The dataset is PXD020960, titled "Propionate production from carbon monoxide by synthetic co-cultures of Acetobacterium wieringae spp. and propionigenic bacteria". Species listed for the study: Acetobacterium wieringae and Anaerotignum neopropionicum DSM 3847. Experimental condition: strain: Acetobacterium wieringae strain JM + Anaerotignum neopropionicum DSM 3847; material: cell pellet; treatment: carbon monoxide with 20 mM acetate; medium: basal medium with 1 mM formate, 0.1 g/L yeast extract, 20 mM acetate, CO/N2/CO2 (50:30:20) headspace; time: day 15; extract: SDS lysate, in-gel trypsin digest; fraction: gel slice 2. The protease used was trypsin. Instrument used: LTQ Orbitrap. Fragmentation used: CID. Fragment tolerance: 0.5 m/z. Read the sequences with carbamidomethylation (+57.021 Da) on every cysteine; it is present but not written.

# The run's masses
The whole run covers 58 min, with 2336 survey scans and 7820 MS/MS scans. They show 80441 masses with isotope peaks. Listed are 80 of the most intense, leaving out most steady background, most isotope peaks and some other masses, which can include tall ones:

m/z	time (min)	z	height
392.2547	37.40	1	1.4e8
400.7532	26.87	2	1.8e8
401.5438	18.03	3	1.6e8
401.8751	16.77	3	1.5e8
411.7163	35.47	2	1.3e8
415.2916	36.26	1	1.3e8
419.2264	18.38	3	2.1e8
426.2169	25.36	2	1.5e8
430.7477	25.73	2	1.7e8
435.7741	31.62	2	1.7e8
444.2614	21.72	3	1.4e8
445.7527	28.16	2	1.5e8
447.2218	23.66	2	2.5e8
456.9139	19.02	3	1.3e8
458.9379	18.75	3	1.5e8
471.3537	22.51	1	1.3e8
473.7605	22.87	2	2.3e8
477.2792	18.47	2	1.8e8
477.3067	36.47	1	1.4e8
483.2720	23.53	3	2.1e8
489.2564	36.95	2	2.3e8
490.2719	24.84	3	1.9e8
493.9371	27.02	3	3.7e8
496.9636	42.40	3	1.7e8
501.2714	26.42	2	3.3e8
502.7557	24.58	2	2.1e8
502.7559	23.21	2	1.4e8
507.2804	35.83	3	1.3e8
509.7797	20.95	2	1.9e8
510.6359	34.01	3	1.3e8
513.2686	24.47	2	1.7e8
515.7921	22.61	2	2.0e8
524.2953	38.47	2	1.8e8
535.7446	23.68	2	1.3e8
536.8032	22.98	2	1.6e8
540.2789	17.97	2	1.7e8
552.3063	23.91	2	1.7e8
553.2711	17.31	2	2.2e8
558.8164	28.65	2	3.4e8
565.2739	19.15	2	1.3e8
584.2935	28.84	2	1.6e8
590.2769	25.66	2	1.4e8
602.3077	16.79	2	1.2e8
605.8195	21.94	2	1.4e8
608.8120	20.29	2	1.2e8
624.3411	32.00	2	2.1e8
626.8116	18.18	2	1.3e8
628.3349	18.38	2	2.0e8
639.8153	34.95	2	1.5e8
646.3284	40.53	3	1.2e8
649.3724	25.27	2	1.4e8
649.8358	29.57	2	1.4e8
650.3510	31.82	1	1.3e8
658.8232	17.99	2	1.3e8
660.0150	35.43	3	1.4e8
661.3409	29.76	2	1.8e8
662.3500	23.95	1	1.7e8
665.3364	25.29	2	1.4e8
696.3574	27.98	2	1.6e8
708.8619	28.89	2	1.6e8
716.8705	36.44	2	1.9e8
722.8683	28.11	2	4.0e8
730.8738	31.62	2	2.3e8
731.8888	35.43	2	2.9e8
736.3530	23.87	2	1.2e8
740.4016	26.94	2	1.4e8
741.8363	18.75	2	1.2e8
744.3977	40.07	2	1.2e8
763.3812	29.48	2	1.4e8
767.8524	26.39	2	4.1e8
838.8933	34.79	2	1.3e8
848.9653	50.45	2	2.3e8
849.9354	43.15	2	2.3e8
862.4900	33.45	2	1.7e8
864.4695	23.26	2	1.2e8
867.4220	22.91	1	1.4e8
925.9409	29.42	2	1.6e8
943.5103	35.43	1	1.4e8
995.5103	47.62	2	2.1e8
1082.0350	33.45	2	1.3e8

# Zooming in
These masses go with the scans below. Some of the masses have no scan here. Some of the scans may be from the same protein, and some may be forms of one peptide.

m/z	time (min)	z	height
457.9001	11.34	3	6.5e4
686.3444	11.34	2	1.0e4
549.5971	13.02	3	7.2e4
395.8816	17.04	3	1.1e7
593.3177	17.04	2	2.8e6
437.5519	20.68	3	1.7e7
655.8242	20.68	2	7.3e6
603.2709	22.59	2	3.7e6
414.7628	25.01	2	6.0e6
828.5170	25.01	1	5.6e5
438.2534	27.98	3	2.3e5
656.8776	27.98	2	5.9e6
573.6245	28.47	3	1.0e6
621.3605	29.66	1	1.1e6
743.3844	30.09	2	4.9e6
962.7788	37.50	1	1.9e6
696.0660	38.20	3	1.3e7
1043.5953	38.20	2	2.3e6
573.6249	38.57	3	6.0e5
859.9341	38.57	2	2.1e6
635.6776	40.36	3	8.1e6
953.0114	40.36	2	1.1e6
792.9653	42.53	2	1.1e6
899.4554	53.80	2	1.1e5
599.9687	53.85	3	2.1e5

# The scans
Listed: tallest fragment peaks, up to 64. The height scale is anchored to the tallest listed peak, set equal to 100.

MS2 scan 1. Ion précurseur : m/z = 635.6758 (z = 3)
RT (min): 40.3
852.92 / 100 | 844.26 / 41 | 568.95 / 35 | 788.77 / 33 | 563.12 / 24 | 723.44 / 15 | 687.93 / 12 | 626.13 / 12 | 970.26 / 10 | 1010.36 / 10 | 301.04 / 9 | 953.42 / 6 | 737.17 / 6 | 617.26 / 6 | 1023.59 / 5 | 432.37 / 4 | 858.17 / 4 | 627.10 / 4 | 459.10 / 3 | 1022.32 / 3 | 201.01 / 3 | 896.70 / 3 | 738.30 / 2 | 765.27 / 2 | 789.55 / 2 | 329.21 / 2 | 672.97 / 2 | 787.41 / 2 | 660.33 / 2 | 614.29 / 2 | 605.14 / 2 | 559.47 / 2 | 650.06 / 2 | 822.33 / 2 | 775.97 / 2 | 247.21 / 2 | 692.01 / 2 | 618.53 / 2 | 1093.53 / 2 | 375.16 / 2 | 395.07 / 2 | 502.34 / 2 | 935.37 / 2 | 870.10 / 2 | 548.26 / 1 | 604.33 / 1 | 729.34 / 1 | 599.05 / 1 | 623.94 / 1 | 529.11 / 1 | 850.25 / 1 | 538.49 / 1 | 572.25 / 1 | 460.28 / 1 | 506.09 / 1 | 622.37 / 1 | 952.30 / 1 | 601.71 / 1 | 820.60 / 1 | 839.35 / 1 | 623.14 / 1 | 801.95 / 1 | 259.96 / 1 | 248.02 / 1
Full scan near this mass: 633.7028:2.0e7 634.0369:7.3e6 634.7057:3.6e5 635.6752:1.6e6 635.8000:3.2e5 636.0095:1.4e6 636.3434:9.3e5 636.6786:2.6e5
Best hit: TVQMAPLAADYIENLKK
Estimated confidence: good, 90%
Protein: High-affinity zinc uptake system binding-protein ZnuA (znuA, A0A136WEP6, Anaerotignum neopropionicum)
Identified fragments:
m/z 201.01: b2
m/z 301.04: a3
m/z 329.21: b3
m/z 459.10: y12 3+
m/z 563.12: y15-H2O 3+
m/z 568.95: y15 3+
m/z 614.29: y5-NH3
m/z 687.93: y12 2+
m/z 723.44: y13 2+ or b7-H2O
m/z 788.77: y14 2+
m/z 852.92: y15 2+

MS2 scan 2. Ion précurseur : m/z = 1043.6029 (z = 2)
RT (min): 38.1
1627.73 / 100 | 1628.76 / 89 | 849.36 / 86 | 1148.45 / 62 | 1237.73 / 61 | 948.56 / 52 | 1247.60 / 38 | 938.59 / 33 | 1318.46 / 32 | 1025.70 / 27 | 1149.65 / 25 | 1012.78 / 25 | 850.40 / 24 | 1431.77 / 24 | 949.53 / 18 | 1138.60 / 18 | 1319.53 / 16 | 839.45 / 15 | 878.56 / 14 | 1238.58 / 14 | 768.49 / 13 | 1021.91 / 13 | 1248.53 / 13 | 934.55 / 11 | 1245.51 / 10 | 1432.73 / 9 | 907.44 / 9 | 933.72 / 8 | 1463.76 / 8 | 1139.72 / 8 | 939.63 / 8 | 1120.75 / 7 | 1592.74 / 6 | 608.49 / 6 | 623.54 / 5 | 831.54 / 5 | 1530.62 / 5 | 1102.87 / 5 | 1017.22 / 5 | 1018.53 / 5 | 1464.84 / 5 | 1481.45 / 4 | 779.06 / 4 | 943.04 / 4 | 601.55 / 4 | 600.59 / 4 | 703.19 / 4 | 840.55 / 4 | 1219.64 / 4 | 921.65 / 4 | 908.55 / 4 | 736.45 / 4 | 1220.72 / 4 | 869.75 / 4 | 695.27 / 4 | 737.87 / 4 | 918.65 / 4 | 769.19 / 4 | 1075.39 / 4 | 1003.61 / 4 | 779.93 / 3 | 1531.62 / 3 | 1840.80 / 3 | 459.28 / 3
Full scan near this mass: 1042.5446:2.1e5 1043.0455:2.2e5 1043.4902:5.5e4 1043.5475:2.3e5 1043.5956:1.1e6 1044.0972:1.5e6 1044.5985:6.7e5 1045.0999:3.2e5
Best hit: TTQKPVLAVSIVPEETFVK
Estimated confidence: good, 90%
Protein: High-affinity zinc uptake system binding-protein ZnuA (znuA, A0A136WEP6, Anaerotignum neopropionicum)
Identified fragments:
m/z 459.28: b4
m/z 623.54: y5
m/z 768.49: b7
m/z 839.45: b8
m/z 840.55: b8 isotope
m/z 849.36: y7
m/z 850.40: y7 isotope
m/z 878.56: y16 2+
m/z 933.72: y17-H2O 2+
m/z 938.59: b9
m/z 939.63: b9 isotope
m/z 948.56: y8
m/z 949.53: y8 isotope
m/z 1025.70: b10
m/z 1120.75: b11-H2O
m/z 1138.60: b11
m/z 1139.72: b11 isotope
m/z 1148.45: y10
m/z 1149.65: y10 isotope
m/z 1219.64: b12-H2O
m/z 1237.73: b12
m/z 1238.58: b12 isotope
m/z 1247.60: y11
m/z 1248.53: y11 isotope
m/z 1318.46: y12
m/z 1319.53: y12 isotope
m/z 1431.77: y13
m/z 1432.73: y13 isotope
m/z 1463.76: b14
m/z 1464.84: b14 isotope
m/z 1592.74: b15
m/z 1627.73: y15
m/z 1628.76: y15 isotope
m/z 1840.80: b17

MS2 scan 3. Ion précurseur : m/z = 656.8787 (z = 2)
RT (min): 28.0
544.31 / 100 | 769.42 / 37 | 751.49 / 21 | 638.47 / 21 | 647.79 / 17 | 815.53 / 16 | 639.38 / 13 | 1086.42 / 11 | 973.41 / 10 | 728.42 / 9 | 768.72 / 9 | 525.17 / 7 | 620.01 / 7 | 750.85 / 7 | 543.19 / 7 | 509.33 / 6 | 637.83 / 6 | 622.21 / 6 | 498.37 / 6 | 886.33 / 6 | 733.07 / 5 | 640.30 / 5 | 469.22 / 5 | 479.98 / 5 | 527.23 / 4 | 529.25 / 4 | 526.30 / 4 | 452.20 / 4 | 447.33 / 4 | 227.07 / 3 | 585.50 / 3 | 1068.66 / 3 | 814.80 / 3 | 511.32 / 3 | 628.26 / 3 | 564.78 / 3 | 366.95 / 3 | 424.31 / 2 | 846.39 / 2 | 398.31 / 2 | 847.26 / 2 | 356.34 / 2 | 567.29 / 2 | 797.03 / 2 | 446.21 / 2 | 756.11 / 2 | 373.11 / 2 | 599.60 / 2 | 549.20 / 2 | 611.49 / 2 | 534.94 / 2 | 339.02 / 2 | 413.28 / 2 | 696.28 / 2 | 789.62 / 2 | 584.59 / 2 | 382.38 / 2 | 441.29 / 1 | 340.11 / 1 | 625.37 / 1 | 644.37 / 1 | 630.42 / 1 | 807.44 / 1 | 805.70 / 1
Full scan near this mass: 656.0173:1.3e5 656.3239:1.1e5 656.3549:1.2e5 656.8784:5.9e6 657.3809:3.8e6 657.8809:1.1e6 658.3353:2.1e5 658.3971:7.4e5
Best hit: IIISASAIPGNEK
Estimated confidence: firm, 99%
Protein: Ribonuclease J (rnjA, A0A136WBH1, Anaerotignum neopropionicum)
Identified fragments:
m/z 227.07: b2
m/z 447.33: y4
m/z 498.37: b5
m/z 527.23: y5-NH3
m/z 544.31: y5
m/z 567.29: b6-H2O
m/z 585.50: b6
m/z 638.47: b7-H2O
m/z 647.79: parent-H2O 2+
m/z 728.42: y7
m/z 751.49: b8-H2O
m/z 769.42: b8
m/z 815.53: y8
m/z 886.33: y9
m/z 973.41: y10
m/z 1068.66: y11-H2O
m/z 1086.42: y11

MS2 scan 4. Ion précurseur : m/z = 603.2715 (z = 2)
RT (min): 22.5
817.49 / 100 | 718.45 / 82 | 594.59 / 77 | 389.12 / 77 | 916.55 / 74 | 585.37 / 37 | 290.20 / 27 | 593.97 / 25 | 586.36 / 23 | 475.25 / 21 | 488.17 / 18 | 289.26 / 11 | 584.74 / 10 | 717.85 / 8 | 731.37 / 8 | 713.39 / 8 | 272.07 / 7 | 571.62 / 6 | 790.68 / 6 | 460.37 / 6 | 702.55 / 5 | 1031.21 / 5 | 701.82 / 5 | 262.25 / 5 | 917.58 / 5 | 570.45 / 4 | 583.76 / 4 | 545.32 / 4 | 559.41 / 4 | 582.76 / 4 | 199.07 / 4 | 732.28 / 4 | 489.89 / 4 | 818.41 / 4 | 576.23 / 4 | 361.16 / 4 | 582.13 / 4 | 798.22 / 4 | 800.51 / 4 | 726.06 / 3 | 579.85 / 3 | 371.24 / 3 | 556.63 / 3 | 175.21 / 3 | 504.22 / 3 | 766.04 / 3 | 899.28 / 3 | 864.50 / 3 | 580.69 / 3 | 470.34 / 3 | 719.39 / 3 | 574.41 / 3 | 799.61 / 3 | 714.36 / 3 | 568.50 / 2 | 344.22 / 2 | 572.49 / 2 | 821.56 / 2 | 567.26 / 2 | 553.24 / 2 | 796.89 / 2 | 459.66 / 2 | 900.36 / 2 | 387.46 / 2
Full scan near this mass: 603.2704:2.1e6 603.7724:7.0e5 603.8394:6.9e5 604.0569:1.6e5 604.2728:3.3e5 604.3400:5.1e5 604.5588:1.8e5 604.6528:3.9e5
Best hit: CEVVDQWNR
Estimated confidence: firm, 99%
Protein: Allantoate amidohydrolase (pucF_2, A0A136WDA4, Anaerotignum neopropionicum)
Identified fragments:
m/z 175.21: y1
m/z 262.25: a2
m/z 289.26: y2
m/z 290.20: b2
m/z 361.16: a3
m/z 371.24: b3-H2O
m/z 389.12: b3
m/z 470.34: b4-H2O
m/z 475.25: y3
m/z 488.17: b4
m/z 585.37: b5-H2O
m/z 594.59: parent-H2O 2+
m/z 713.39: b6-H2O
m/z 718.45: y5
m/z 719.39: y5 isotope
m/z 731.37: b6
m/z 732.28: b6 isotope
m/z 800.51: y6-NH3
m/z 817.49: y6
m/z 818.41: y6 isotope
m/z 916.55: y7

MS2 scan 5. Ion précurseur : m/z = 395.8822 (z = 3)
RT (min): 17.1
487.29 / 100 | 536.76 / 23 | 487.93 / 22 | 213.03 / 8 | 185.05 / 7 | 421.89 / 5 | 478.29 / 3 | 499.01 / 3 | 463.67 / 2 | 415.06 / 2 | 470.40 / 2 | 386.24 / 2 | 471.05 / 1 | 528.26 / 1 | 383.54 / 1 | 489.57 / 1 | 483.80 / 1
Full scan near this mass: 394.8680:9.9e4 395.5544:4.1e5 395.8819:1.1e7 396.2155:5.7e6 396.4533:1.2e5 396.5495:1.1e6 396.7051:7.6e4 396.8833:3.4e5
Best hit: IVMASHVDSVK
Estimated confidence: firm, 99%
Protein: Allantoate amidohydrolase (pucF_2, A0A136WDA4, Anaerotignum neopropionicum)
Identified fragments:
m/z 185.05: a2
m/z 213.03: b2
m/z 421.89: y8 2+
m/z 478.29: y9-H2O 2+
m/z 487.29: y9 2+
m/z 536.76: y10 2+

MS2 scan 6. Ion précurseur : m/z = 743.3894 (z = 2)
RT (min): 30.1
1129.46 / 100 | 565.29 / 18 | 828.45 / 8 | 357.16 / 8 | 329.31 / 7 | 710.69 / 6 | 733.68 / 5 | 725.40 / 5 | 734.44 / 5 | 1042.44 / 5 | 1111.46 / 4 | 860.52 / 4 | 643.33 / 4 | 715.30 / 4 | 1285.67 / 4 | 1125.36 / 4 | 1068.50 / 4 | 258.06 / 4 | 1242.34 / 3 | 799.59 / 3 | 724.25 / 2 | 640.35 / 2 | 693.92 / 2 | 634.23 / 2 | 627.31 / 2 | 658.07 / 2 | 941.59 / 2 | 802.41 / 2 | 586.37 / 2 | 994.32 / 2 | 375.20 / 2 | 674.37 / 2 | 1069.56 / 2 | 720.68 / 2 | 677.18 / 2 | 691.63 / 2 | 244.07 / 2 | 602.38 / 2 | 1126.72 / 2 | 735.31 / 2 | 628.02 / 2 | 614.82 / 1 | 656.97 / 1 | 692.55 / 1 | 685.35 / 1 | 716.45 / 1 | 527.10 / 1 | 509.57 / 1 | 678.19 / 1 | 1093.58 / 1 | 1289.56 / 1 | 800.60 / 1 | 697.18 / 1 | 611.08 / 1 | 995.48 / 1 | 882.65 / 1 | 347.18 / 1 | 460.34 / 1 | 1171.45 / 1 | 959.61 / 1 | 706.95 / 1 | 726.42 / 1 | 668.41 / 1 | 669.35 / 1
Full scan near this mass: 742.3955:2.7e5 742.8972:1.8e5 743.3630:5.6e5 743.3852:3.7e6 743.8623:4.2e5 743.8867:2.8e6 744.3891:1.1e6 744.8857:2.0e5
Best hit: SIGVPTEEANIMPK
Estimated confidence: firm, 99%
Protein: High-affinity zinc uptake system binding-protein ZnuA (znuA, A0A136WEP6, Anaerotignum neopropionicum)
Identified fragments:
m/z 258.06: b3
m/z 565.29: y10 2+
m/z 634.23: y12-H2O 2+
m/z 643.33: y12 2+
m/z 802.41: y7
m/z 1129.46: y10
m/z 1285.67: y12

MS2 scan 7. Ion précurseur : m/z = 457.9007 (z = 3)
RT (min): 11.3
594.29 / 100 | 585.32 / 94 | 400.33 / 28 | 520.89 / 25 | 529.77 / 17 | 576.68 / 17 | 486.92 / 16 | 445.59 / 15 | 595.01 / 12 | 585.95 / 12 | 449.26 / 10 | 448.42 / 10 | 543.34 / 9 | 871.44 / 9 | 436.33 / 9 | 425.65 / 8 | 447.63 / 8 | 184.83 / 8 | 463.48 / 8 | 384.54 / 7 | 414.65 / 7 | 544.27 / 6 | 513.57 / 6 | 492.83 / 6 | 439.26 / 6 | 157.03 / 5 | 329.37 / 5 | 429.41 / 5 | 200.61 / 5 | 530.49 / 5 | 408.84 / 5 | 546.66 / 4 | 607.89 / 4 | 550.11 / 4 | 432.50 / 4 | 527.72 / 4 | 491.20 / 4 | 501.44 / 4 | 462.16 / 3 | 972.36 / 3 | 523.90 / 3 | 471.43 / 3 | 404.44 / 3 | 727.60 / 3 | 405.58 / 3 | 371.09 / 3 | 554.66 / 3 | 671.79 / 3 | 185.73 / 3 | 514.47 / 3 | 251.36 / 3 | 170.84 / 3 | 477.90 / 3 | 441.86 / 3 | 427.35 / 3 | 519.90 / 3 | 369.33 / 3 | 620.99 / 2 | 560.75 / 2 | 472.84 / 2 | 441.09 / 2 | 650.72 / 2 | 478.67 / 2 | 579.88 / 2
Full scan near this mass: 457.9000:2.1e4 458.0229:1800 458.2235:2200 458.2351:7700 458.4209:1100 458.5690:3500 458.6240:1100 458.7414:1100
Best hit: ALEDGGKEATPQR
Estimated confidence: firm, 99%
Protein: High-affinity zinc uptake system binding-protein ZnuA (znuA, A0A136WEP6, Anaerotignum neopropionicum)
Identified fragments:
m/z 400.33: y3
m/z 429.41: b4
m/z 436.33: b9 2+
m/z 463.48: y9-H2O 2+
m/z 486.92: b10 2+
m/z 501.44: y4
m/z 520.89: y10-H2O 2+
m/z 529.77: y10 2+
m/z 543.34: b6
m/z 585.32: y11-H2O 2+
m/z 594.29: y11 2+
m/z 871.44: b9

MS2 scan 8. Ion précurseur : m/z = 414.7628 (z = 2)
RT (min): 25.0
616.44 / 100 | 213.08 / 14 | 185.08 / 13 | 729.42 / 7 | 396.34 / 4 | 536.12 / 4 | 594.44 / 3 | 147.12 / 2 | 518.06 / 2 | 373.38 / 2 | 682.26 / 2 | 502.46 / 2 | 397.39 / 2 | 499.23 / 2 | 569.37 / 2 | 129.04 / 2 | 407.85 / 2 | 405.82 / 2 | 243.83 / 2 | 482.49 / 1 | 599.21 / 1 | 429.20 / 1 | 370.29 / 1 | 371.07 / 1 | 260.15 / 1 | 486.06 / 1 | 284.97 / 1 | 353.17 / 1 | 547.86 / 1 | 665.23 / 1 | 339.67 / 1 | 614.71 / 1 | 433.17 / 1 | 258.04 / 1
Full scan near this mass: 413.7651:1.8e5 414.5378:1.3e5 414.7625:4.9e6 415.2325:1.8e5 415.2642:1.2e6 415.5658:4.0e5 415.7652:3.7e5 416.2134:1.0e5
Best hit: VINELLK
Estimated confidence: good, 90%
Other possibilities: VLQDILK, speculative, 5%
Protein: Ribonuclease J (rnjA, A0A136WBH1, Anaerotignum neopropionicum)
Identified fragments for the leading candidate:
m/z 147.12: y1
m/z 185.08: a2
m/z 213.08: b2
m/z 616.44: y5
m/z 729.42: y6

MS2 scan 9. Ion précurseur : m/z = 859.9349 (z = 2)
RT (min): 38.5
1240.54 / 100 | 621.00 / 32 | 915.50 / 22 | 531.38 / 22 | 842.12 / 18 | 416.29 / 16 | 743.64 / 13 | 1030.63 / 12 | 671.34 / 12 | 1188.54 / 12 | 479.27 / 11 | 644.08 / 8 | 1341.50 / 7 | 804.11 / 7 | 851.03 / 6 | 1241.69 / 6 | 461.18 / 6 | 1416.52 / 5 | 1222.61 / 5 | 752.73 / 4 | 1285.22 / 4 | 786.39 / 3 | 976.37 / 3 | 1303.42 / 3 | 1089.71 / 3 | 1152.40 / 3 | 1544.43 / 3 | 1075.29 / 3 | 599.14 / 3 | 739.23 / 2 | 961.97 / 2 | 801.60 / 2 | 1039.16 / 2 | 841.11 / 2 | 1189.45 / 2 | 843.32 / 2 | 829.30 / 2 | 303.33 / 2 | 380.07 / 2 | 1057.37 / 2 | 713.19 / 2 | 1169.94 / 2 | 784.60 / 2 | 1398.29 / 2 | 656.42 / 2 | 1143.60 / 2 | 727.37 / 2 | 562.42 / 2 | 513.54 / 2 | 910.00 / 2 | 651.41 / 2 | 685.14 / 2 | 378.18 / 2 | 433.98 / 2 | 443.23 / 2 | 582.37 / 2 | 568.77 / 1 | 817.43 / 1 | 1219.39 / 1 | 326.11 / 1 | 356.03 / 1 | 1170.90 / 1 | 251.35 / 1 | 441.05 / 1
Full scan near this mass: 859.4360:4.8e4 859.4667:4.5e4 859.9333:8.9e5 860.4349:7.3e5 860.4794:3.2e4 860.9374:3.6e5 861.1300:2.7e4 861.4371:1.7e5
Best hit: VDYTPLDGDVIDLQR
Estimated confidence: firm, 99%
Protein: Ribonuclease J (rnjA, A0A136WBH1, Anaerotignum neopropionicum)
Identified fragments:
m/z 303.33: y2
m/z 416.29: y3
m/z 461.18: b4-H2O
m/z 479.27: b4
m/z 531.38: y4
m/z 621.00: y11 2+
m/z 644.08: y5
m/z 671.34: b6-H2O or y12 2+
m/z 743.64: y6
m/z 786.39: b7-H2O
m/z 851.03: parent-H2O 2+
m/z 915.50: y8
m/z 976.37: b9
m/z 1030.63: y9
m/z 1057.37: b10-H2O
m/z 1075.29: b10
m/z 1188.54: b11
m/z 1189.45: b11 isotope
m/z 1222.61: y11-H2O
m/z 1240.54: y11
m/z 1241.69: y11 isotope
m/z 1303.42: b12
m/z 1341.50: y12
m/z 1416.52: b13

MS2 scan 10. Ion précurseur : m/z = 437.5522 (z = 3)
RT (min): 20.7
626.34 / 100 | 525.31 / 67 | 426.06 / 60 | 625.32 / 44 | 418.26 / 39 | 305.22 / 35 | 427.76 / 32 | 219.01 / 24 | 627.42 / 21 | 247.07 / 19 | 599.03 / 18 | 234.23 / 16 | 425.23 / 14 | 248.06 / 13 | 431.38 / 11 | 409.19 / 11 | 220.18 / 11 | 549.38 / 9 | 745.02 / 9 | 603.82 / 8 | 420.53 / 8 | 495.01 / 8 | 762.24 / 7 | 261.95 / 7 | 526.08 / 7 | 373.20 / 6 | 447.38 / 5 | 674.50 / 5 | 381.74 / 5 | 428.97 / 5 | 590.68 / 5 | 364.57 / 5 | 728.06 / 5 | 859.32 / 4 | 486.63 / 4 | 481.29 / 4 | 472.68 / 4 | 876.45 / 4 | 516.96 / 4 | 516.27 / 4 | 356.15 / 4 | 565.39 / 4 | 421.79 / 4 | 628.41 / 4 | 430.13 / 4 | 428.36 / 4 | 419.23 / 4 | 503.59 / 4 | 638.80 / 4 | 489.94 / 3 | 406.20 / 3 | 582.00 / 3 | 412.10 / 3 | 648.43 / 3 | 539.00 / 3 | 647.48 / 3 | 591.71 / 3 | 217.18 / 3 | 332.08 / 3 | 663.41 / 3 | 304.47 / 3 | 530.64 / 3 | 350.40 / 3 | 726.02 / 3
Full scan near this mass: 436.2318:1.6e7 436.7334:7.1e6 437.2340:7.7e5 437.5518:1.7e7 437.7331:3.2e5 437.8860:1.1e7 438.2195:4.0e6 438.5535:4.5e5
Best hit: NFKEENMLASK
Estimated confidence: firm, 99%
Protein: Allantoate amidohydrolase (pucF_2, A0A136WDA4, Anaerotignum neopropionicum)
Identified fragments:
m/z 234.23: y2
m/z 305.22: y3
m/z 381.74: b6 2+
m/z 418.26: y4
m/z 419.23: y4 isotope
m/z 525.31: y9 2+
m/z 549.38: y5
m/z 599.03: y10 2+
m/z 648.43: b5
m/z 663.41: y6
m/z 762.24: b6

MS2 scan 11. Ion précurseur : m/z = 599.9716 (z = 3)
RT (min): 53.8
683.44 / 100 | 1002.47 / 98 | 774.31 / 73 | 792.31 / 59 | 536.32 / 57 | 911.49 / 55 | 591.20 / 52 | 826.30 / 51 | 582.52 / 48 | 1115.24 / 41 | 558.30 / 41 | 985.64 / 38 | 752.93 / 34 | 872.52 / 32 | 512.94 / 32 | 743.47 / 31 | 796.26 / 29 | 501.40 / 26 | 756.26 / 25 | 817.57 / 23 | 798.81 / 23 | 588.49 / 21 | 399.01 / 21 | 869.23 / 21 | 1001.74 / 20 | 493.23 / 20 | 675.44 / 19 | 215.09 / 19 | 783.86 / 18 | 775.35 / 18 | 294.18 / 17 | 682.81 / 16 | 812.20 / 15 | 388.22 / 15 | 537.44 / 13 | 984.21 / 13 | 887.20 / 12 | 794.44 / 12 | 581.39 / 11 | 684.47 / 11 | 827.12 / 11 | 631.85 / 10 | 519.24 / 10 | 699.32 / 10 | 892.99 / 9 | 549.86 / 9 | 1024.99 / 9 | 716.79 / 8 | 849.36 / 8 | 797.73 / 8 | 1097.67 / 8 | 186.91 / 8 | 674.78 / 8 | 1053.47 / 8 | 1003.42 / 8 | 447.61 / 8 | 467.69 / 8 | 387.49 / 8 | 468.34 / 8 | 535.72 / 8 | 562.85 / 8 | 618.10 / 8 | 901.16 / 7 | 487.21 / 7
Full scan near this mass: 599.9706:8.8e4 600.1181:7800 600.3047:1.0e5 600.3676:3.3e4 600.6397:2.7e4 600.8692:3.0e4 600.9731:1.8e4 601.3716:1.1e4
Best hit: TLSDEEVLDLFNQFK
Estimated confidence: firm, 99%
Protein: 2-isopropylmalate synthase (leuA_4, A0A1F2PJ10, Acetobacterium wieringae)
Identified fragments:
m/z 215.09: b2
m/z 294.18: y2
m/z 387.49: b7 2+
m/z 512.94: y8 2+
m/z 519.24: y4-NH3
m/z 536.32: y4
m/z 537.44: y4 isotope
m/z 558.30: b10 2+
m/z 631.85: b11 2+
m/z 683.44: y5
m/z 684.47: y5 isotope
m/z 752.93: b13 2+
m/z 774.31: b7
m/z 775.35: b7 isotope
m/z 792.31: y13 2+
m/z 817.57: b14-H2O 2+
m/z 826.30: b14 2+
m/z 849.36: y14 2+
m/z 911.49: y7
m/z 1002.47: b9
m/z 1003.42: b9 isotope

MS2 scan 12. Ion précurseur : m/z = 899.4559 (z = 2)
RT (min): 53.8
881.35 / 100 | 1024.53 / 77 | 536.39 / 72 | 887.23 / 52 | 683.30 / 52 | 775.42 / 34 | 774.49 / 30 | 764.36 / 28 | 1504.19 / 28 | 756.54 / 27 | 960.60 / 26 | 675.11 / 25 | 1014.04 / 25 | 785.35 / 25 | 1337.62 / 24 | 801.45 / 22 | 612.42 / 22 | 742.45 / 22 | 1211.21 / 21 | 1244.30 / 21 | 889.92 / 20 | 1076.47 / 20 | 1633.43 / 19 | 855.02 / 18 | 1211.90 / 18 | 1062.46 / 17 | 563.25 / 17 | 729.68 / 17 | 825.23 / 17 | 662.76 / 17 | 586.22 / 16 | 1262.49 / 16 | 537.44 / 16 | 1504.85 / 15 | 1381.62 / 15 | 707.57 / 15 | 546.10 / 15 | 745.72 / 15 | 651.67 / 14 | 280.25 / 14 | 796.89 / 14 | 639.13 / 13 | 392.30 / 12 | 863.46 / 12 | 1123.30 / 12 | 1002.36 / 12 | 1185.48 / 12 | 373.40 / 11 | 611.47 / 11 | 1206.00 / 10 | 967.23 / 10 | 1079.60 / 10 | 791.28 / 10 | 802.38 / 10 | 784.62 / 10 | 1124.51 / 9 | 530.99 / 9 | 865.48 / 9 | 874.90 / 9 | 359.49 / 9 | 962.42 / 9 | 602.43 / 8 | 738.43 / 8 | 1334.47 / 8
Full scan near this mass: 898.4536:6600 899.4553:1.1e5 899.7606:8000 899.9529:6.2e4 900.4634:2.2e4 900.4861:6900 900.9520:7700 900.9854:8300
Same neutral mass as scan 11, at another charge and at about the same time. The peaks in common include scan 11's b7, b9, y4 and y5.
Best hit: TLSDEEVLDLFNQFK
Estimated confidence: firm, 99%
Protein: 2-isopropylmalate synthase (leuA_4, A0A1F2PJ10, Acetobacterium wieringae)
Identified fragments:
m/z 536.39: y4
m/z 537.44: y4 isotope
m/z 546.10: b5
m/z 675.11: b6
m/z 683.30: y5
m/z 774.49: b7
m/z 887.23: b8
m/z 1002.36: b9
m/z 1024.53: y8
m/z 1262.49: b11
m/z 1381.62: y11
m/z 1504.85: b13

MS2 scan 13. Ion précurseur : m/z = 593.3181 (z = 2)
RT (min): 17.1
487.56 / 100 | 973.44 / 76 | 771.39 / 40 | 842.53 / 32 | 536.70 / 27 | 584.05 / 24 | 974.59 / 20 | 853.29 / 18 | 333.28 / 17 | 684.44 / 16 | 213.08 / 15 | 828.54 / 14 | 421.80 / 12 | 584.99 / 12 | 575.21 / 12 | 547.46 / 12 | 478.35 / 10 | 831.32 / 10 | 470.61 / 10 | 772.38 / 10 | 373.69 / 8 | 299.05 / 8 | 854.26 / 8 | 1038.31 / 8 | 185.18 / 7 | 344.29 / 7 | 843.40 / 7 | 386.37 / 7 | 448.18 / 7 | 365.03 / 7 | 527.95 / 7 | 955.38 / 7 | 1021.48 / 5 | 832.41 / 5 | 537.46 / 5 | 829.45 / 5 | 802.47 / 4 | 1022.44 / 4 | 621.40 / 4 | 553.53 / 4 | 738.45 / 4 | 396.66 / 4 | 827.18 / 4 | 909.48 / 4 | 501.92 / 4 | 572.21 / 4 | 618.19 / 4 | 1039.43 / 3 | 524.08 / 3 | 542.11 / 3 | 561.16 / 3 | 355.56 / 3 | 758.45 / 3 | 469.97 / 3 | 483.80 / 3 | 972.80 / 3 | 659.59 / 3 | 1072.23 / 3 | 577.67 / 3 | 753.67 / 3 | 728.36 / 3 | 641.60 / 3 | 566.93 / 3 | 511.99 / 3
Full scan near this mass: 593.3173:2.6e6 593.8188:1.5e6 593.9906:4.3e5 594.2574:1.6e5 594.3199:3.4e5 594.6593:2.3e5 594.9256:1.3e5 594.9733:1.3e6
The same neutral mass as scan 5, in a different charge state and at about the same time. Shared peaks include that scan's b2, y8 2+, y9 2+ and y10 2+.
Best hit: IVMASHVDSVK
Estimated confidence: firm, 99%
Protein: Allantoate amidohydrolase (pucF_2, A0A136WDA4, Anaerotignum neopropionicum)
Identified fragments:
m/z 185.18: a2
m/z 213.08: b2
m/z 333.28: y3
m/z 344.29: b3
m/z 386.37: y7 2+
m/z 421.80: y8 2+
m/z 448.18: y4
m/z 478.35: y9-H2O 2+
m/z 487.56: y9 2+
m/z 536.70: y10 2+
m/z 547.46: y5
m/z 621.40: b6-H2O
m/z 684.44: y6
m/z 738.45: b7
m/z 771.39: y7
m/z 772.38: y7 isotope
m/z 842.53: y8
m/z 843.40: y8 isotope
m/z 853.29: b8
m/z 854.26: b8 isotope
m/z 973.44: y9
m/z 974.59: y9 isotope
m/z 1021.48: b10-H2O
m/z 1022.44: b10-H2O isotope

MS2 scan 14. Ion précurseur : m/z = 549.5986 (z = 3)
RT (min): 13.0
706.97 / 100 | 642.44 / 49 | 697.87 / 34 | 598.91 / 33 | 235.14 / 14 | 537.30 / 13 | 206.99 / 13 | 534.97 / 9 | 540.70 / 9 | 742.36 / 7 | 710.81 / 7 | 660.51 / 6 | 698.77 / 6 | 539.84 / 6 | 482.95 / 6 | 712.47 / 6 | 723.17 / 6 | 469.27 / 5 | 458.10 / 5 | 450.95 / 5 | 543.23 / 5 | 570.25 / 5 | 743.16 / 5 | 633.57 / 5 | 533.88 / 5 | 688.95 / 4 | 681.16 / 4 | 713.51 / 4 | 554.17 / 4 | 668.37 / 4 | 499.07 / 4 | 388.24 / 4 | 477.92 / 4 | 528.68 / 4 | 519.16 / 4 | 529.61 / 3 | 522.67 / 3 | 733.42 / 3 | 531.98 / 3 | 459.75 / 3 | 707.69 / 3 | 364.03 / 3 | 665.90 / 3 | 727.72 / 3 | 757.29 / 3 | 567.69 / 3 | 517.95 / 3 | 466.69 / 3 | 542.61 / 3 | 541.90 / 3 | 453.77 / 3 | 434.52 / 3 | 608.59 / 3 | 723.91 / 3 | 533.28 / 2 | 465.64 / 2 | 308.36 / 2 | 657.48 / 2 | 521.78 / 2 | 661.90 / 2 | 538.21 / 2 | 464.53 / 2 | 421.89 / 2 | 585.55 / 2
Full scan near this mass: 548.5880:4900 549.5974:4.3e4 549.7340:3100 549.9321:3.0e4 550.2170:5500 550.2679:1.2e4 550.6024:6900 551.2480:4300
Best hit: YAESGGQTGDHGVIQK
Estimated confidence: firm, 99%
Protein: Alanine--tRNA ligase (alaS, A0A5D0WUJ6, Acetobacterium wieringae)
Identified fragments:
m/z 206.99: a2
m/z 235.14: b2
m/z 388.24: y3
m/z 537.30: a6
m/z 598.91: y12 2+
m/z 642.44: y13 2+
m/z 697.87: y14-H2O 2+
m/z 706.97: y14 2+

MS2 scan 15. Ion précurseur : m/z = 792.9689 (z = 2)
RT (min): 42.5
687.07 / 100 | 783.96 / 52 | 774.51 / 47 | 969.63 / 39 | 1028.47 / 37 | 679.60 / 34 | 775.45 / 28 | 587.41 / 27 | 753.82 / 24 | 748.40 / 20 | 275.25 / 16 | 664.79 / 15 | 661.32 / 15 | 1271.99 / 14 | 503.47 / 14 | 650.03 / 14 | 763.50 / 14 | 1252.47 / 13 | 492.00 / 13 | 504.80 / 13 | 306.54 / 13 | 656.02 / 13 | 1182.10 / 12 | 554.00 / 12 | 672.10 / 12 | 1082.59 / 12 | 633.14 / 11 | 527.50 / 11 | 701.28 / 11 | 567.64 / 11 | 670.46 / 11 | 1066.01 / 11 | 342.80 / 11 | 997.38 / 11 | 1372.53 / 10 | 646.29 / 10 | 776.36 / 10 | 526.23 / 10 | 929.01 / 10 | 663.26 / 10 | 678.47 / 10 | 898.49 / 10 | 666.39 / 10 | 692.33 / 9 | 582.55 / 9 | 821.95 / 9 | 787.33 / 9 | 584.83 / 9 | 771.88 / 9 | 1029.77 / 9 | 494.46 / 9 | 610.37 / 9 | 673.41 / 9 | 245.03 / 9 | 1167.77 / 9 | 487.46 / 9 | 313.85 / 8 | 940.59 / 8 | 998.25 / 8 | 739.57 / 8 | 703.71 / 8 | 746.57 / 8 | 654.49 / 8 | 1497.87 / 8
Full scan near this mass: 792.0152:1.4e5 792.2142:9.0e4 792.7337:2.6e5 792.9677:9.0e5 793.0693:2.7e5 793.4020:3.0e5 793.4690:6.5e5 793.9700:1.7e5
Best hit: VITDKDILALVEQK
Estimated confidence: firm, 99%
Protein: 2-isopropylmalate synthase (leuA_4, A0A1F2PJ10, Acetobacterium wieringae)
Identified fragments:
m/z 275.25: y2
m/z 503.47: y4
m/z 654.49: b6-H2O
m/z 670.46: y6-NH3
m/z 687.07: y12 2+
m/z 783.96: parent-H2O 2+
m/z 898.49: b8
m/z 969.63: b9
m/z 1028.47: y9
m/z 1082.59: b10
m/z 1271.99: y11

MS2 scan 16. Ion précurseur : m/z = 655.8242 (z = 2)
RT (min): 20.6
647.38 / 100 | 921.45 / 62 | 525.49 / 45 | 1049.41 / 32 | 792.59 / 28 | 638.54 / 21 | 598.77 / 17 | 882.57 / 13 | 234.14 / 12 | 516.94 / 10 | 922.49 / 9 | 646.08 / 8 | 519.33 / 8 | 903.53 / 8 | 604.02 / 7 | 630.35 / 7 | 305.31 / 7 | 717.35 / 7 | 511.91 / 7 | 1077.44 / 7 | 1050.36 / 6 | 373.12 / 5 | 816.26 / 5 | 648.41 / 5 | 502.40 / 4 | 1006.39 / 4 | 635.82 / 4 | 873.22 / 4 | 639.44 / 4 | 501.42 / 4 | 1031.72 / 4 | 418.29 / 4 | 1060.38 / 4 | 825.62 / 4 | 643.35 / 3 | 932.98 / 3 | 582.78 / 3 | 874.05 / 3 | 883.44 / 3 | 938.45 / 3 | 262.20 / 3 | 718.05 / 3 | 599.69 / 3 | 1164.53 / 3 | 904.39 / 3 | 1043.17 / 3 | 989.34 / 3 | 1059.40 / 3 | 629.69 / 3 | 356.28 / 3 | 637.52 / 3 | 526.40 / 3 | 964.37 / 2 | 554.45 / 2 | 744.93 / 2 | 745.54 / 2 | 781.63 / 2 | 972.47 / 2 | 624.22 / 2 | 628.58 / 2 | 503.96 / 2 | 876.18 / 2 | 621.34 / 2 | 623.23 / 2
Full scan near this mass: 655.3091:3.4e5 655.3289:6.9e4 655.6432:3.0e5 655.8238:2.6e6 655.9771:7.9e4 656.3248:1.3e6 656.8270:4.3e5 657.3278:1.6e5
The same neutral mass as scan 10, at another charge and at about the same time. Recurring here: scan 10's y3, y4, y9 2+ and y10 2+.
Best hit: NFKEENMLASK
Estimated confidence: firm, 99%
Protein: Allantoate amidohydrolase (pucF_2, A0A136WDA4, Anaerotignum neopropionicum)
Identified fragments:
m/z 234.14: y2 or a2
m/z 262.20: b2
m/z 305.31: y3
m/z 418.29: y4
m/z 501.42: b4-H2O
m/z 502.40: b4-NH3
m/z 519.33: b4
m/z 525.49: y9 2+
m/z 598.77: y10 2+
m/z 630.35: b5-H2O
m/z 792.59: y7
m/z 903.53: y8-H2O
m/z 921.45: y8
m/z 922.49: y8 isotope
m/z 1006.39: b8
m/z 1049.41: y9
m/z 1050.36: y9 isotope
m/z 1077.44: b9
m/z 1164.53: b10

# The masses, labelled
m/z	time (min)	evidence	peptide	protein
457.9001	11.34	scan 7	ALEDGGKEATPQR	znuA
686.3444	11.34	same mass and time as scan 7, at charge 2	ALEDGGKEATPQR	znuA
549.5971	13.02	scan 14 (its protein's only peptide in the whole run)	YAESGGQTGDHGVIQK	alaS (rests on one peptide)
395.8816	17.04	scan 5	IVMASHVDSVK	Allantoate amidohydrolase (A0A136WDA4)
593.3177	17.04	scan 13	IVMASHVDSVK	Allantoate amidohydrolase (A0A136WDA4)
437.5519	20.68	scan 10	NFKEENMLASK	Allantoate amidohydrolase (A0A136WDA4)
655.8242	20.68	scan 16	NFKEENMLASK	Allantoate amidohydrolase (A0A136WDA4)
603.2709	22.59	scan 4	CEVVDQWNR	Allantoate amidohydrolase (A0A136WDA4)
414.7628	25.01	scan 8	VINELLK	rnjA
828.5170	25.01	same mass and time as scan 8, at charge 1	VINELLK	rnjA
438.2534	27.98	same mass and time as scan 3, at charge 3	IIISASAIPGNEK	rnjA
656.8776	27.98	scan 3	IIISASAIPGNEK	rnjA
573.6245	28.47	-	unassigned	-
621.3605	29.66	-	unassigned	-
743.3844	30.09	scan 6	SIGVPTEEANIMPK	znuA
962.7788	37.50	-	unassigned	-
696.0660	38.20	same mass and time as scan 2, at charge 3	TTQKPVLAVSIVPEETFVK	znuA
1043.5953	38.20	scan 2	TTQKPVLAVSIVPEETFVK	znuA
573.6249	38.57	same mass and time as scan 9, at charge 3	VDYTPLDGDVIDLQR	rnjA
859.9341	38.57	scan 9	VDYTPLDGDVIDLQR	rnjA
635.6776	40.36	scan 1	TVQMAPLAADYIENLKK	znuA
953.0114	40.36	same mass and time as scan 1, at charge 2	TVQMAPLAADYIENLKK	znuA
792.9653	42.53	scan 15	VITDKDILALVEQK	2-isopropylmalate synthase (A0A1F2PJ10)
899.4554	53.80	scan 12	TLSDEEVLDLFNQFK	2-isopropylmalate synthase (A0A1F2PJ10)
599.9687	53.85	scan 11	TLSDEEVLDLFNQFK	2-isopropylmalate synthase (A0A1F2PJ10)

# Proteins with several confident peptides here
- Scans 1, 2, 6 and 7: 4 peptides of High-affinity zinc uptake system binding-protein ZnuA (znuA, A0A136WEP6, Anaerotignum neopropionicum). These scans cover residues 33-51, 91-104, 217-229 and 267-283 of its 293 residues.
- Scans 3, 8 and 9: 3 peptides of Ribonuclease J (rnjA, A0A136WBH1, Anaerotignum neopropionicum). These scans cover residues 170-184, 332-344 and 349-355 of its 560 residues.
- Scans 4, 5, 10, 13 and 16: 3 peptides of Allantoate amidohydrolase (pucF_2, A0A136WDA4, Anaerotignum neopropionicum). These scans cover residues 76-86, 153-163 and 327-335 of its 420 residues.
- Scans 11, 12 and 15: 2 peptides of 2-isopropylmalate synthase (leuA_4, A0A1F2PJ10, Acetobacterium wieringae). These scans cover residues 347-361 and 369-382 of its 517 residues.